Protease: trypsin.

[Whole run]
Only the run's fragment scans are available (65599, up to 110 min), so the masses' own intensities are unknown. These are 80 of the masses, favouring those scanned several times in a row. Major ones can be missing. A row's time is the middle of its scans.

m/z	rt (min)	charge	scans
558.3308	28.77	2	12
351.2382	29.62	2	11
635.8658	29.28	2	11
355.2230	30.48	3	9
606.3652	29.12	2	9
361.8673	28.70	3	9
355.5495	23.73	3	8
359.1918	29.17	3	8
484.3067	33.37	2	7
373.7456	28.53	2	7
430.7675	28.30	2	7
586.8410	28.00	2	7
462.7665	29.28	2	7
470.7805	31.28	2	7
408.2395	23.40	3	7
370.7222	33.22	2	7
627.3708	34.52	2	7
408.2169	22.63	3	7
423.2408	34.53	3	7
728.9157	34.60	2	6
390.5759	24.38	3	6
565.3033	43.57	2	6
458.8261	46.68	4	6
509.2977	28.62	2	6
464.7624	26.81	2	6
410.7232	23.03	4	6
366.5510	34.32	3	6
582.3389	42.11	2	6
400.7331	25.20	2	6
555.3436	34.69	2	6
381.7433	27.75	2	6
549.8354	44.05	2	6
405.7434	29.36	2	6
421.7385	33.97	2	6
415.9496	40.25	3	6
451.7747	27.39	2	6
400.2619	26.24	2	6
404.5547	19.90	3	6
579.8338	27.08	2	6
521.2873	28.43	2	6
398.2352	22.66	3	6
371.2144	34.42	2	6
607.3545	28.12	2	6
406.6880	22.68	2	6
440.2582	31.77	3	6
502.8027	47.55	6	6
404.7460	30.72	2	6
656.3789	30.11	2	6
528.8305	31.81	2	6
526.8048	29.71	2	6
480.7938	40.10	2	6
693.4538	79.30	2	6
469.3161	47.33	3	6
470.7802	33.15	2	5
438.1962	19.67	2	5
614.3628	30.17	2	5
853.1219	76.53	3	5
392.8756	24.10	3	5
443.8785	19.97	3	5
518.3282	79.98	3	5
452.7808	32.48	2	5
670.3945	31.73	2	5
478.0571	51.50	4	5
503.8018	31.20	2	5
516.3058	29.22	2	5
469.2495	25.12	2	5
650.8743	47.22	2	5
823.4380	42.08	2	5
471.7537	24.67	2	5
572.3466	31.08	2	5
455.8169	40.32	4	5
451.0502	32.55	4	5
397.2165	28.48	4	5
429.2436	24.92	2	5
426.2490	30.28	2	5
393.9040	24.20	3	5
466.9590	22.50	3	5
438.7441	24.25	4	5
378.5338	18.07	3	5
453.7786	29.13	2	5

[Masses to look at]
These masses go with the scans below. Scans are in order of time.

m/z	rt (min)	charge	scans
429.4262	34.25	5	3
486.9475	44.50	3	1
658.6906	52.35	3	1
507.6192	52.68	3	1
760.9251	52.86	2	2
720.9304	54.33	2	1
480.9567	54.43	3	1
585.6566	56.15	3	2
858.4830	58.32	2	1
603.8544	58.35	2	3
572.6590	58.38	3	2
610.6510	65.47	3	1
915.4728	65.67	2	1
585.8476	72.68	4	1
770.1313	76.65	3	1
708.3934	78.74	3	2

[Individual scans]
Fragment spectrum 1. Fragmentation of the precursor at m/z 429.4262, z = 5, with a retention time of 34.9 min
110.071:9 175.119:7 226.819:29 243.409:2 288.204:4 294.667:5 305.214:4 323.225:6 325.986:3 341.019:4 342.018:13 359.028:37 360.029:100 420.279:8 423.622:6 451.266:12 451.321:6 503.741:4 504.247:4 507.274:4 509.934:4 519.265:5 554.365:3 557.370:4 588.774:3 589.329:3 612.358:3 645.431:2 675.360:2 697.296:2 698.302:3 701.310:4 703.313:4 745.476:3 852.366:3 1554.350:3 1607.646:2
Peak annotations: nothing assigned
Peptide call: not identified

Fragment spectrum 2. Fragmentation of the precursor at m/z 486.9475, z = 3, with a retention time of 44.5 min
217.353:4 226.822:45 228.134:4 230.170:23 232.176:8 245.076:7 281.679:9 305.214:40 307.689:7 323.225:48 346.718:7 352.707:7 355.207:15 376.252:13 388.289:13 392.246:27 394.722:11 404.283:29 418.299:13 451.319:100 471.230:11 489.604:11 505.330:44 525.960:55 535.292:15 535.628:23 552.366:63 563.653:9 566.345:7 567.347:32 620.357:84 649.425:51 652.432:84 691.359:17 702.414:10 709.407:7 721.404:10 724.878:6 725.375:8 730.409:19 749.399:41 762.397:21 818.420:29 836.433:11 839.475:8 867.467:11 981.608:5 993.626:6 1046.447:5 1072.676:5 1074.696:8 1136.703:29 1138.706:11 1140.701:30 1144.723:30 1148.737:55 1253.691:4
Peak annotations: 451.319 = y1 +K[+304.2071], 552.366 = y2 +T, 839.475 = y5 +ESA, 392.246 = b1 +[+304.2071]-S, 505.330 = b2 +L, 620.357 = b3 +D, 749.399 = b4 +E, 836.433 = b5 +S, 346.718 = y4-18(2+), 818.420 = b5-18, 721.404 = a4, 305.214 = whole tag
Peptide call: [+304.2071]-SLDESATK[+304.2071]
Posterior probability: 0.99

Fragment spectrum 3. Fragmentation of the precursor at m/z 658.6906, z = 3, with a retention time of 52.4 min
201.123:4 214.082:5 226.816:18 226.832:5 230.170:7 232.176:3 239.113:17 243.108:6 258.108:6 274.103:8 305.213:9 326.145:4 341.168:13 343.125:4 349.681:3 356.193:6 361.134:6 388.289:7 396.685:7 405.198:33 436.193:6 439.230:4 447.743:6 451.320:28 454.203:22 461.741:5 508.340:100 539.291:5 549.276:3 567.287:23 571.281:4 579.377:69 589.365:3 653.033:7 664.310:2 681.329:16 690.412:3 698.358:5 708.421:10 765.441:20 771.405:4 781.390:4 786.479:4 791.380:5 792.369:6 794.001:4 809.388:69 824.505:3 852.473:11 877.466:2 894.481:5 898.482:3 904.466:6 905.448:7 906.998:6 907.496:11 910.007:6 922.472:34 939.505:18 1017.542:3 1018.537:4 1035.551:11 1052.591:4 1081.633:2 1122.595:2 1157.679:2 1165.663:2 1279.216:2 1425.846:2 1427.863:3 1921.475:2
Peak annotations: 451.320 = y1 +K[+304.2071], 508.340 = y2 +G, 579.377 = y3 +A, 708.421 = y4 +E, 765.441 = y5 +G, 852.473 = y6 +S, 939.505 = y7 +S, 1052.591 = y8 +L, 1165.663 = y9 +I, 239.113 = b2 +TH, 326.145 = b3 +S, 454.203 = b4 +Q, 567.287 = b5 +I, 681.329 = b6 +N, 341.168 = b6(2+), 809.388 = b7 +Q, 405.198 = b7(2+), 922.472 = b8 +I, 461.741 = b8(2+), 1035.551 = b9 +L, 1122.595 = b10 +S, 690.412 = y4-18, 436.193 = b4-18, 549.276 = b5-18, 791.380 = b7-18, 792.369 = b7-17, 396.685 = b7-17(2+), 904.466 = b8-18, 905.448 = b8-17, 1017.542 = b9-18, 1018.537 = b9-17, 539.291 = a5, 781.390 = a7, 894.481 = a8, 201.123 = int(LS), 243.108 = int(NQ), 258.108 = int(GEA), 274.103 = int(SGE), 356.193 = int(QIN), 361.134 = int(SSGE), 305.213 = whole tag
Peptide call: THSQINQILSSGEAGK[+304.2071]
Posterior probability: 0.99

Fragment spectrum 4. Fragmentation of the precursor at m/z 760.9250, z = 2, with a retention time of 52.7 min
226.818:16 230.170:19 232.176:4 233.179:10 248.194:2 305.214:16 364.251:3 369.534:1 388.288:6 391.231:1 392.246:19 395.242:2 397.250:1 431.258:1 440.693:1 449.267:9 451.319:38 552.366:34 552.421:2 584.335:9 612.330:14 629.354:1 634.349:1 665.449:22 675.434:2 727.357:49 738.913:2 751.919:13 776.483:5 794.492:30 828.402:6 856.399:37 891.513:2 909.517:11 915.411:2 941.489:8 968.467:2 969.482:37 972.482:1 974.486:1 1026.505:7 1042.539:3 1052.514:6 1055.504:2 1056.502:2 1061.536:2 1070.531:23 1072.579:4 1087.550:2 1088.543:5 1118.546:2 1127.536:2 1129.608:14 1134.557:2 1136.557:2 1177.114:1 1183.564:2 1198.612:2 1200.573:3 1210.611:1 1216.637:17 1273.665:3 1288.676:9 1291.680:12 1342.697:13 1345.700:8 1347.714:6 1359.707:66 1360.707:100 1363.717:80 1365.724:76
Peak annotations: 451.319 = y1 +K[+304.2071], 552.366 = y2 +T, 665.449 = y3 +L, 794.492 = y4 +E, 909.517 = y5 +D, 1072.579 = y6 +Y, 1129.608 = y7 +G, 392.246 = b1 +[+304.2071]-S, 449.267 = b2 +G, 612.330 = b3 +Y, 727.357 = b4 +D, 856.399 = b5 +E, 969.482 = b6 +L, 1070.531 = b7 +T, 776.483 = y4-18, 891.513 = y5-18, 431.258 = b2-18, 1052.514 = b7-18, 364.251 = a1, 584.335 = a3, 828.402 = a5, 941.489 = a6, 1042.539 = a7, 751.919 = parent-18(2+), 305.214 = whole tag
Peptide call: [+304.2071]-SGYDELTK[+304.2071]
Posterior probability: 0.99

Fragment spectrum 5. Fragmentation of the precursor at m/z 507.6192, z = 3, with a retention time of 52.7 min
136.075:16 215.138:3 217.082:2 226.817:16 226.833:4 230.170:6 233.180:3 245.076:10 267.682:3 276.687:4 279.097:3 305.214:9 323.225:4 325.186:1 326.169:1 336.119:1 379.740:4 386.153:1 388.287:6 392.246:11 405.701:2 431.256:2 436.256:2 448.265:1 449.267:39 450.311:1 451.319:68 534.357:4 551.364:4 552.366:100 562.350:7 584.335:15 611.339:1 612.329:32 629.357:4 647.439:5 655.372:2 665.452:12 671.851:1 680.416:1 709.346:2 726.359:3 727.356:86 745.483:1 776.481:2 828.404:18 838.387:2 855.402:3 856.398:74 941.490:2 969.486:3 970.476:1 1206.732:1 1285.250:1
The same neutral mass as scan 4, at another charge and at about the same time. Shared peaks include that scan's b2, b3, b4, b5, b6, y1, y2 and y3.
Peak annotations: 451.319 = y1 +K[+304.2071], 552.366 = y2 +T, 276.687 = y2(2+), 665.452 = y3 +L, 392.246 = b1 +[+304.2071]-S, 449.267 = b2 +G, 612.329 = b3 +Y, 727.356 = b4 +D, 856.398 = b5 +E, 969.486 = b6 +L, 534.357 = y2-18, 267.682 = y2-18(2+), 647.439 = y3-18, 776.481 = y4-18, 431.256 = b2-18, 709.346 = b4-18, 838.387 = b5-18, 584.335 = a3, 828.404 = a5, 941.490 = a6, 215.138 = int(LT), 217.082 = int(DE-28), 245.076 = int(DE), 279.097 = int(YD), 336.119 = int(GYD), 136.075 = imm. Y, 305.214 = whole tag
Peptide call: [+304.2071]-SGYDELTK[+304.2071]
Posterior probability: 0.99

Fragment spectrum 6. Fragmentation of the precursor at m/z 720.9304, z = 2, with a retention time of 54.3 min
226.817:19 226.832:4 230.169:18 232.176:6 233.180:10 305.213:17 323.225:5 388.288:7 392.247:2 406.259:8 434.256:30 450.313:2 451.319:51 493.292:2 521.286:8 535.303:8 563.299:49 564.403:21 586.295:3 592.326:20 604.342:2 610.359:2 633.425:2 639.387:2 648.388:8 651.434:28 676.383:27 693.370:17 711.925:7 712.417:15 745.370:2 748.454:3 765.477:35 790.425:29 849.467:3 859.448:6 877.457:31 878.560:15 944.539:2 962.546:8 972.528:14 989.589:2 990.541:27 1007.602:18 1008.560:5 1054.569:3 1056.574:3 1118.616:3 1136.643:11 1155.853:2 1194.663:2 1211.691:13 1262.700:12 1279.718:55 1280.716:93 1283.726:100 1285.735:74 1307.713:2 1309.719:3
Peak annotations: 451.319 = y1 +K[+304.2071], 564.403 = y2 +L, 651.434 = y3 +S, 765.477 = y4 +N, 878.560 = y5 +I, 1007.602 = y6 +E, 434.256 = b1 +[+304.2071]-E, 563.299 = b2 +E, 676.383 = b3 +I, 790.425 = b4 +N, 877.457 = b5 +S, 990.541 = b6 +L, 633.425 = y3-18, 748.454 = y4-17, 989.589 = y6-18, 859.448 = b5-18, 972.528 = b6-18, 406.259 = a1, 535.303 = a2, 648.388 = a3, 849.467 = a5, 962.546 = a6, 711.925 = parent-18(2+), 712.417 = parent-17(2+), 305.213 = whole tag
Peptide call: [+304.2071]-EEINSLK[+304.2071]
Posterior probability: 0.95

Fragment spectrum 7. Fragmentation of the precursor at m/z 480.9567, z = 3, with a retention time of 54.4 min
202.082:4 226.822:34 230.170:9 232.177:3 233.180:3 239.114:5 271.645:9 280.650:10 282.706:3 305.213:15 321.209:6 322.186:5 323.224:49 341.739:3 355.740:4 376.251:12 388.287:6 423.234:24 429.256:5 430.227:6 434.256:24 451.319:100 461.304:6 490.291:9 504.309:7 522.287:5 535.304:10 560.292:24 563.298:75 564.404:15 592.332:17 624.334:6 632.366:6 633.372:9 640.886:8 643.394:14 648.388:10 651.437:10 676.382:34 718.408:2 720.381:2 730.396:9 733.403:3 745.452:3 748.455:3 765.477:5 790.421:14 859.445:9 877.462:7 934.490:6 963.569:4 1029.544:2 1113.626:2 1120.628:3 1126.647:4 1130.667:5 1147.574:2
The same neutral mass as scan 6, in a different charge state and at about the same time. The peaks in common include scan 6's b2, b3, b4, b5, y1, y2, y3 and y4.
Peak annotations: 451.319 = y1 +K[+304.2071], 564.404 = y2 +L, 282.706 = y2(2+), 651.437 = y3 +S, 765.477 = y4 +N, 504.309 = y6(2+) +EI, 434.256 = b1 +[+304.2071]-E, 563.298 = b2 +E, 676.382 = b3 +I, 790.421 = b4 +N, 877.462 = b5 +S, 748.455 = y4-17, 859.445 = b5-18, 535.304 = a2, 648.388 = a3, 202.082 = int(NS), 305.213 = whole tag
Peptide call: [+304.2071]-EEINSLK[+304.2071]
Posterior probability: 0.95

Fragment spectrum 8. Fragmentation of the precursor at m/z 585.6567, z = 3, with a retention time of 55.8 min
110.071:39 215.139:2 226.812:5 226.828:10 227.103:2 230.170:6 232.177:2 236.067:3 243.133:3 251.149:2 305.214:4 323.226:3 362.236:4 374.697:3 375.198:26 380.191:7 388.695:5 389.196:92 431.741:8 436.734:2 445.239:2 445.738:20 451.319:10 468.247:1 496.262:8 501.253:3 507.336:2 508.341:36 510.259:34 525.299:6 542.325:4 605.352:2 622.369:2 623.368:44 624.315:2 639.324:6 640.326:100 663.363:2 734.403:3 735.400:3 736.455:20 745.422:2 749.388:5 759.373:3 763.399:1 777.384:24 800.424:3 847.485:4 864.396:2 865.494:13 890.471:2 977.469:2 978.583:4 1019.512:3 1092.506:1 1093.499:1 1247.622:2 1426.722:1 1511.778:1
Peak annotations: 451.319 = y1 +K[+304.2071], 508.341 = y2 +G, 623.368 = y3 +N[+0.9840], 736.455 = y4 +L, 865.494 = y5 +E, 978.583 = y6 +L, 362.236 = b1 +[+304.2071]-G, 525.299 = b2 +Y, 640.326 = b3 +D, 777.384 = b4 +H, 389.196 = b4(2+), 890.471 = b5 +L, 445.738 = b5(2+), 1019.512 = b6 +E, 510.259 = b6(2+), 1247.622 = b8 +LN[+0.9840], 624.315 = b8(2+), 847.485 = y5-18, 759.373 = b4-18, 380.191 = b4-18(2+), 436.734 = b5-18(2+), 501.253 = b6-18(2+), 749.388 = a4, 215.139 = int(LE-28), 243.133 = int(LE), 251.149 = int(HL), 110.071 = imm. H, 305.214 = whole tag
Peptide call: [+304.2071]-GYDHLELN[+0.9840]GK[+304.2071]
Posterior probability: 0.99

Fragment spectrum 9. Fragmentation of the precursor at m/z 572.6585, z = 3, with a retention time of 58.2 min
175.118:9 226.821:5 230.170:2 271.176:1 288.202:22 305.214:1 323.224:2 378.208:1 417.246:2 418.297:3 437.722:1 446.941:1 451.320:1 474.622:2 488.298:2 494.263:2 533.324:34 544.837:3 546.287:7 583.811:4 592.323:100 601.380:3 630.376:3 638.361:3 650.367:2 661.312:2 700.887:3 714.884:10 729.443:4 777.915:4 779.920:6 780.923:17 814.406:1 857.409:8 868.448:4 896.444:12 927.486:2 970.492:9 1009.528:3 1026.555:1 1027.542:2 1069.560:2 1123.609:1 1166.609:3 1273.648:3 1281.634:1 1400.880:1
Peak annotations: 175.118 = y1 +R, 288.202 = y2 +I, 417.246 = y3 +E, 546.287 = y4 +E, 661.312 = y5 +D, 437.722 = y7(2+) +GR, 494.263 = y8(2+) +I, 592.323 = y10(2+) +PV, 418.297 = b1 +[+304.2071]-L, 533.324 = b2 +D, 630.376 = b3 +P, 729.443 = b4 +V, 650.367 = b9(2+), 714.884 = b10(2+) +E, 271.176 = y2-17, 857.409 = y7-17, 970.492 = y8-17, 1069.560 = y9-17, 1166.609 = y10-17, 583.811 = y10-17(2+), 1281.634 = y11-17, 638.361 = int(PVIGRD), 305.214 = whole tag
Peptide call: [+304.2071]-LDPVIGRDEEIR
Posterior probability: 0.99

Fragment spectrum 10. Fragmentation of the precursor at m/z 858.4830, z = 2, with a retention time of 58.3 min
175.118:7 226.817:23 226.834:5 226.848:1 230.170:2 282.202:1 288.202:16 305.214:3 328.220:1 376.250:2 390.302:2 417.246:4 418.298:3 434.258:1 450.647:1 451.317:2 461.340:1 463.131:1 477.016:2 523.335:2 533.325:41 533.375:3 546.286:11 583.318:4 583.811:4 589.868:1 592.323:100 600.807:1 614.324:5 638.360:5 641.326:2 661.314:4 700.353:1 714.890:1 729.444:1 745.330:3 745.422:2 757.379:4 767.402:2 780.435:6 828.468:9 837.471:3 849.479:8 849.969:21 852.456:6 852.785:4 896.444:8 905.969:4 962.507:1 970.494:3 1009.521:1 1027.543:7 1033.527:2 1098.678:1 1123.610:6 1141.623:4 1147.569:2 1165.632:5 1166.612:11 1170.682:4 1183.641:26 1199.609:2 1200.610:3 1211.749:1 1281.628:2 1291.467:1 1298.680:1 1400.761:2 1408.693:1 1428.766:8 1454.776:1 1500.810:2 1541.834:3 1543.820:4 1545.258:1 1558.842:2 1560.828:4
Same neutral mass as scan 9, in a different charge state and at about the same time. Recurring here: scan 9's b4, b10(2+), y1, y2, y3, y4, y5 and y10(2+).
Peak annotations: 175.118 = y1 +R, 288.202 = y2 +I, 417.246 = y3 +E, 546.286 = y4 +E, 661.314 = y5 +D, 1183.641 = y10, 592.323 = y10(2+), 1298.680 = y11 +D, 418.298 = b1 +[+304.2071]-L, 533.325 = b2 +D, 729.444 = b4 +PV, 1170.682 = b8, 1428.766 = b10 +EE, 714.890 = b10(2+), 1541.834 = b11 +I, 970.494 = y8-17, 1165.632 = y10-18, 1166.612 = y10-17, 583.318 = y10-18(2+), 583.811 = y10-17(2+), 1281.628 = y11-17, 641.326 = y11-17(2+), 390.302 = a1, 1400.761 = a10, 849.479 = parent-18(2+), 849.969 = parent-17(2+), 523.335 = int(PVIGR), 638.360 = int(PVIGRD), 305.214 = whole tag
Peptide call: [+304.2071]-LDPVIGRDEEIR
Posterior probability: 0.99

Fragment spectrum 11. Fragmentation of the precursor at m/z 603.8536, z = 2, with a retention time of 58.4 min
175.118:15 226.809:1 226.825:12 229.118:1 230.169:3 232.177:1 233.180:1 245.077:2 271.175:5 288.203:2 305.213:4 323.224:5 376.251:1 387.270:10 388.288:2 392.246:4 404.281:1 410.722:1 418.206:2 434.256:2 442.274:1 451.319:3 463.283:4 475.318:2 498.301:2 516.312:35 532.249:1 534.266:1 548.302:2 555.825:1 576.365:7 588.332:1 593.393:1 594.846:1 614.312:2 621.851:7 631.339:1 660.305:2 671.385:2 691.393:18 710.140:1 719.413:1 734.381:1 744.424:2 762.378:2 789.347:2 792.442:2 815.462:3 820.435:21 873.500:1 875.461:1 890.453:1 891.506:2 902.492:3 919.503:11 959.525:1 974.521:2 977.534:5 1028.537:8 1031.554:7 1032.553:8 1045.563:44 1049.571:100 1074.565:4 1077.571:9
Peak annotations: 175.118 = y1 +R, 288.203 = y2 +I, 387.270 = y3 +V, 516.312 = y4 +E, 631.339 = y5 +D, 744.424 = y6 +I, 815.462 = y7 +A, 392.246 = b1 +[+304.2071]-S, 463.283 = b2 +A, 576.365 = b3 +I, 691.393 = b4 +D, 820.435 = b5 +E, 919.503 = b6 +V, 271.175 = y2-17, 498.301 = y4-18, 614.312 = y5-17, 792.442 = a5, 891.506 = a6, 594.846 = parent-18(2+), 305.213 = whole tag
Peptide call: [+304.2071]-SAIDEVIR
Posterior probability: 0.99

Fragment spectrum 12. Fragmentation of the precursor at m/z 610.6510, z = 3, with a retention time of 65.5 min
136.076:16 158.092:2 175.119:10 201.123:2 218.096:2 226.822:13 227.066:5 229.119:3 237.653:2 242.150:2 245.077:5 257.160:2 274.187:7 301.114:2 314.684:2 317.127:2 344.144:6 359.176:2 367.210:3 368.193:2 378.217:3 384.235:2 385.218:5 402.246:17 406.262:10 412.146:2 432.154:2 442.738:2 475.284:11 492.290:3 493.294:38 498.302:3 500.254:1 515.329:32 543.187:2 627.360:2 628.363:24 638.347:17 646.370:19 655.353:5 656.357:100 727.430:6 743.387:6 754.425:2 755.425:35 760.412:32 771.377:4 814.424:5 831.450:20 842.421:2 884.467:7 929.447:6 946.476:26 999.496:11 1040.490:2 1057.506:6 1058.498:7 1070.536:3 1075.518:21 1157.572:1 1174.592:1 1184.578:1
Peak annotations: 175.119 = y1 +R, 274.187 = y2 +V, 402.246 = y3 +Q, 515.329 = y4 +L, 646.370 = y5 +M, 760.412 = y6 +N, 831.450 = y7 +A, 946.476 = y8 +D, 1075.518 = y9 +E, 1174.592 = y10 +V, 406.262 = b1 +[+304.2071]-T, 493.294 = b2 +S, 656.357 = b3 +Y, 755.425 = b4 +V, 884.467 = b5 +E, 999.496 = b6 +D, 1070.536 = b7 +A, 1184.578 = b8 +N, 158.092 = y1-17, 257.160 = y2-17, 384.235 = y3-18, 385.218 = y3-17, 498.302 = y4-17, 743.387 = y6-17, 814.424 = y7-17, 929.447 = y8-17, 1057.506 = y9-18, 1058.498 = y9-17, 1157.572 = y10-17, 475.284 = b2-18, 638.347 = b3-18, 628.363 = a3, 727.430 = a4, 201.123 = int(VE-28), 227.066 = int(ED-18), 229.119 = int(VE), 242.150 = int(LQ), 245.077 = int(ED), 301.114 = int(DAN), 317.127 = int(ANM), 344.144 = int(VED), 359.176 = int(NML), 432.154 = int(DANM), 136.076 = imm. Y
Peptide call: [+304.2071]-TSYVEDANMLQVR
Posterior probability: 0.99

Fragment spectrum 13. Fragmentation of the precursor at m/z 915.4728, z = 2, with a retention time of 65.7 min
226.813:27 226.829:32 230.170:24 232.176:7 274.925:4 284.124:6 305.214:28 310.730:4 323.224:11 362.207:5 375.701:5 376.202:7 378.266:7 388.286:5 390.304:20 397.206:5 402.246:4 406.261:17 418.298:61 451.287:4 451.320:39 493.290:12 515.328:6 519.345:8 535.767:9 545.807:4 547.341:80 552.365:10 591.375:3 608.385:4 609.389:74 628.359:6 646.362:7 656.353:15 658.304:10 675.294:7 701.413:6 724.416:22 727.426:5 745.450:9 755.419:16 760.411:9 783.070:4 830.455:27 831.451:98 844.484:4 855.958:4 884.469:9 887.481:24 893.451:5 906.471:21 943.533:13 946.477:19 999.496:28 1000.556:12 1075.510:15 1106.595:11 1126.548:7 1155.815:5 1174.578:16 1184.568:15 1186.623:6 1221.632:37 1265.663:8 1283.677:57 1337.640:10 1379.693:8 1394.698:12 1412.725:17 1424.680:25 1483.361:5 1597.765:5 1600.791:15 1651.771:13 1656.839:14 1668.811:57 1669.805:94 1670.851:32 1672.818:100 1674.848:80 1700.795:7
Same neutral mass as scan 12, in a different charge state and at about the same time. The peaks in common include scan 12's y3, y4, y5, y6, y7, y8, y9 and y10.
Peak annotations: 402.246 = y3 +QVR, 515.328 = y4 +L, 646.362 = y5 +M, 760.411 = y6 +N, 831.451 = y7 +A, 946.477 = y8 +D, 1075.510 = y9 +E, 1174.578 = y10 +V, 1337.640 = y11 +Y, 1424.680 = y12 +S, 406.261 = b1 +[+304.2071]-T, 493.290 = b2 +S, 656.353 = b3 +Y, 755.419 = b4 +V, 884.469 = b5 +E, 999.496 = b6 +D, 1184.568 = b8 +AN, 378.266 = a1, 628.359 = a3, 727.426 = a4, 906.471 = parent-18(2+), 305.214 = whole tag
Peptide call: [+304.2071]-TSYVEDANMLQVR
Posterior probability: 0.99

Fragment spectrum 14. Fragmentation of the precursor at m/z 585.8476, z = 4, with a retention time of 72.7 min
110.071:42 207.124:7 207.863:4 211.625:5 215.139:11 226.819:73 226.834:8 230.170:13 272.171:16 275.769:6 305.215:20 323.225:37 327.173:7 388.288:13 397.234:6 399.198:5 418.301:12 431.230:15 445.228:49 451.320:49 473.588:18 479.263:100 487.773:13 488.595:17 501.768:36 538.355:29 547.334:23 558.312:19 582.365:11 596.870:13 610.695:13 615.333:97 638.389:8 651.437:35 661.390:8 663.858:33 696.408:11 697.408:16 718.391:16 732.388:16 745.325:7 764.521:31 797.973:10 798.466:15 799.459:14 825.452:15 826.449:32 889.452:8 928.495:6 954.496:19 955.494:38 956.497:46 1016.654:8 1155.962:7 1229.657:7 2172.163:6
Peak annotations: 451.320 = y1 +K[+304.2071], 538.355 = y2 +S, 651.437 = y3 +L, 764.521 = y4 +I, 889.452 = b4, 445.228 = b4(2+), 501.768 = b5(2+) +L, 558.312 = b6(2+) +I, 1229.657 = b7 +N, 615.333 = b7(2+), 663.858 = b8(2+) +P, 732.388 = b9(2+) +H, 488.595 = b9(3+), 110.071 = imm. H, 305.215 = whole tag
Peptide call: [+304.2071]-W[+31.9898]QTHLINPHIILSK[+304.2071]
Posterior probability: 0.85
Alternatives: anything else - 0.15

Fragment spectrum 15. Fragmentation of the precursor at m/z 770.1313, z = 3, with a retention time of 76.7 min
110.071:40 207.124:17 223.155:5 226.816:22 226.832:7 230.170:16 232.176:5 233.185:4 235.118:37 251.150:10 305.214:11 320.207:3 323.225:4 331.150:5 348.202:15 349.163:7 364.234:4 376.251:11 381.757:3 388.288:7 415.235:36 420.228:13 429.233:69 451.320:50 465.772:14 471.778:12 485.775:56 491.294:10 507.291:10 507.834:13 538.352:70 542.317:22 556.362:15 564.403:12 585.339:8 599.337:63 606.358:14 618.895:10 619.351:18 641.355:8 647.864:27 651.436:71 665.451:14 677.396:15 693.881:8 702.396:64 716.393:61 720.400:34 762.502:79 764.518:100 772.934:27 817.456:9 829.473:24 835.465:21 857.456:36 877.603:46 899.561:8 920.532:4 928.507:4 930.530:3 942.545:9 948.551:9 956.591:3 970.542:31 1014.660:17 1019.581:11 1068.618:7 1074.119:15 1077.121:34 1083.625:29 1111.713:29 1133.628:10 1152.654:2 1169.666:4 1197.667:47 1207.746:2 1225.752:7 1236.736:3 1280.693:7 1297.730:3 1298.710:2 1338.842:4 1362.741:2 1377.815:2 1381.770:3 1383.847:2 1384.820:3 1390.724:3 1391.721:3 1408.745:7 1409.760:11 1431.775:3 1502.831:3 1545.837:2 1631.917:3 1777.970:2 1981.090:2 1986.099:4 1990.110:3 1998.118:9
Compared with scan 14, this peptide measures about 31.99 Da lighter. Shared peaks include scan 14's y1, y2, y3 and y4. Moved by the same mass, divided by the ion's charge: that scan's b4 to 857.456, b4(2+) to 429.233, b5(2+) to 485.775, b6(2+) to 542.317, b7 to 1197.667.
Peak annotations: 451.320 = y1 +K[+304.2071], 538.352 = y2 +S, 651.436 = y3 +L, 764.518 = y4 +I, 877.603 = y5 +I, 1014.660 = y6 +H, 507.834 = y6(2+), 1111.713 = y7 +P, 556.362 = y7(2+), 1225.752 = y8 +N, 1338.842 = y9 +I, 491.294 = b1 +[+304.2071]-W, 619.351 = b2 +Q, 720.400 = b3 +T, 857.456 = b4 +H, 429.233 = b4(2+), 970.542 = b5 +L, 485.775 = b5(2+), 1083.625 = b6 +I, 542.317 = b6(2+), 1197.667 = b7 +N, 599.337 = b7(2+), 647.864 = b8(2+) +P, 1431.775 = b9 +H, 716.393 = b9(2+), 772.934 = b10(2+) +I, 829.473 = b11(2+) +I, 1207.746 = y8-18, 420.228 = b4-18(2+), 920.532 = b13-18(2+), 942.545 = a5, 1169.666 = a7, 207.124 = int(PH-28), 223.155 = int(HL-28), 235.118 = int(PH), 251.150 = int(HL), 348.202 = int(PHI), 349.163 = int(NPH), 364.234 = int(HLI), 110.071 = imm. H, 305.214 = whole tag
Peptide call: [+304.2071]-WQTHLINPHIILSK[+304.2071]
Posterior probability: 0.99
Probably co-isolated: [+304.2071]-AMVAGTLANFQHPTLK[+304.2071], charge 3, m/z 769.78; its peaks: 507.291 = b2, 564.403 = y2, 606.358 = b3, 665.451 = y3, 677.396 = b4, 762.502 = y4, 835.465 = b6, 899.561 = y5, 948.551 = b7, 1019.581 = b8, 1133.628 = b9, 1280.693 = b10

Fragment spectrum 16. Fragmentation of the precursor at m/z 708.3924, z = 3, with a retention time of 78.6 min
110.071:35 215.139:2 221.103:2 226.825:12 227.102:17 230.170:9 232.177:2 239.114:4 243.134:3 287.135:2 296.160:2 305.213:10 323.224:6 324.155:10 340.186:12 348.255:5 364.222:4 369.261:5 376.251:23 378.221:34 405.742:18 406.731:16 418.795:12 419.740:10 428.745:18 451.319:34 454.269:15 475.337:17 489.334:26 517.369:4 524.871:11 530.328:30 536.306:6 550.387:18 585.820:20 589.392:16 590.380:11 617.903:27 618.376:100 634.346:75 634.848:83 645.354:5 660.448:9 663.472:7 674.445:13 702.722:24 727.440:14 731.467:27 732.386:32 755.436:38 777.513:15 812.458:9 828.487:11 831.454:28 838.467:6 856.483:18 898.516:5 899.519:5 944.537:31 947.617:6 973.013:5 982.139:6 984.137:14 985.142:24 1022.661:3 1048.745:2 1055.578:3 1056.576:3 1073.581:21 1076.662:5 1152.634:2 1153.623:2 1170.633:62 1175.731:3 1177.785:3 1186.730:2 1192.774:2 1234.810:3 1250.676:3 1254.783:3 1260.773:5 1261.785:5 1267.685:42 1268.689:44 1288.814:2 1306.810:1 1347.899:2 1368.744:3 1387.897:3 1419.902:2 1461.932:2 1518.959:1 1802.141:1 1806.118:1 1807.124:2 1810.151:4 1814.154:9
Peak annotations: 530.328 = y4, 645.354 = y5 +D, 732.386 = y6 +S, 831.454 = y7 +V, 944.537 = y8 +L, 1073.581 = y9 +E, 1170.633 = y10 +P, 585.820 = y10(2+), 1267.685 = y11 +P, 634.346 = y11(2+), 1368.744 = y12 +T, 376.251 = b1 +[+304.2071]-A, 489.334 = b2 +L, 618.376 = b3 +E, 755.436 = b4 +H, 378.221 = b4(2+), 856.483 = b5 +T, 428.745 = b5(2+), 287.135 = y2-17, 1055.578 = y9-18, 838.467 = b5-18, 419.740 = b5-18(2+), 348.255 = a1, 590.380 = a3, 727.440 = a4, 828.487 = a5, 702.722 = parent-17(3+), 215.139 = int(LE-28), 221.103 = int(HT-18), 227.102 = int(PE), 239.114 = int(HT), 243.134 = int(LE), 296.160 = int(TPP), 324.155 = int(PPE), 340.186 = int(PEL), 536.306 = int(PPELV), 110.071 = imm. H, 305.213 = whole tag, 634.848 = y11(2+) isotope, 1056.576 = y9-18 isotope, 1268.689 = y11 isotope
Peptide call: [+304.2071]-ALEHTPPELVSDIIER
Posterior probability: 0.99

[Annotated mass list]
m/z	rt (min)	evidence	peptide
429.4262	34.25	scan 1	unknown
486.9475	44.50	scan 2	[+304.2071]-SLDESATK[+304.2071]
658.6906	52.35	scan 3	THSQINQILSSGEAGK[+304.2071]
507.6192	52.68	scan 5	[+304.2071]-SGYDELTK[+304.2071]
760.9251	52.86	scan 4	[+304.2071]-SGYDELTK[+304.2071]
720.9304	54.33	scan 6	[+304.2071]-EEINSLK[+304.2071]
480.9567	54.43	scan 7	[+304.2071]-EEINSLK[+304.2071]
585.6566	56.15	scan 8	[+304.2071]-GYDHLELN[+0.9840]GK[+304.2071]
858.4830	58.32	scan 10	[+304.2071]-LDPVIGRDEEIR
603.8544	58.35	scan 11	[+304.2071]-SAIDEVIR
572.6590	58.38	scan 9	[+304.2071]-LDPVIGRDEEIR
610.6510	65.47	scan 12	[+304.2071]-TSYVEDANMLQVR
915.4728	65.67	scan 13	[+304.2071]-TSYVEDANMLQVR
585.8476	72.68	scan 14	[+304.2071]-W[+31.9898]QTHLINPHIILSK[+304.2071]
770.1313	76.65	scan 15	[+304.2071]-WQTHLINPHIILSK[+304.2071]
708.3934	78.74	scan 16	[+304.2071]-ALEHTPPELVSDIIER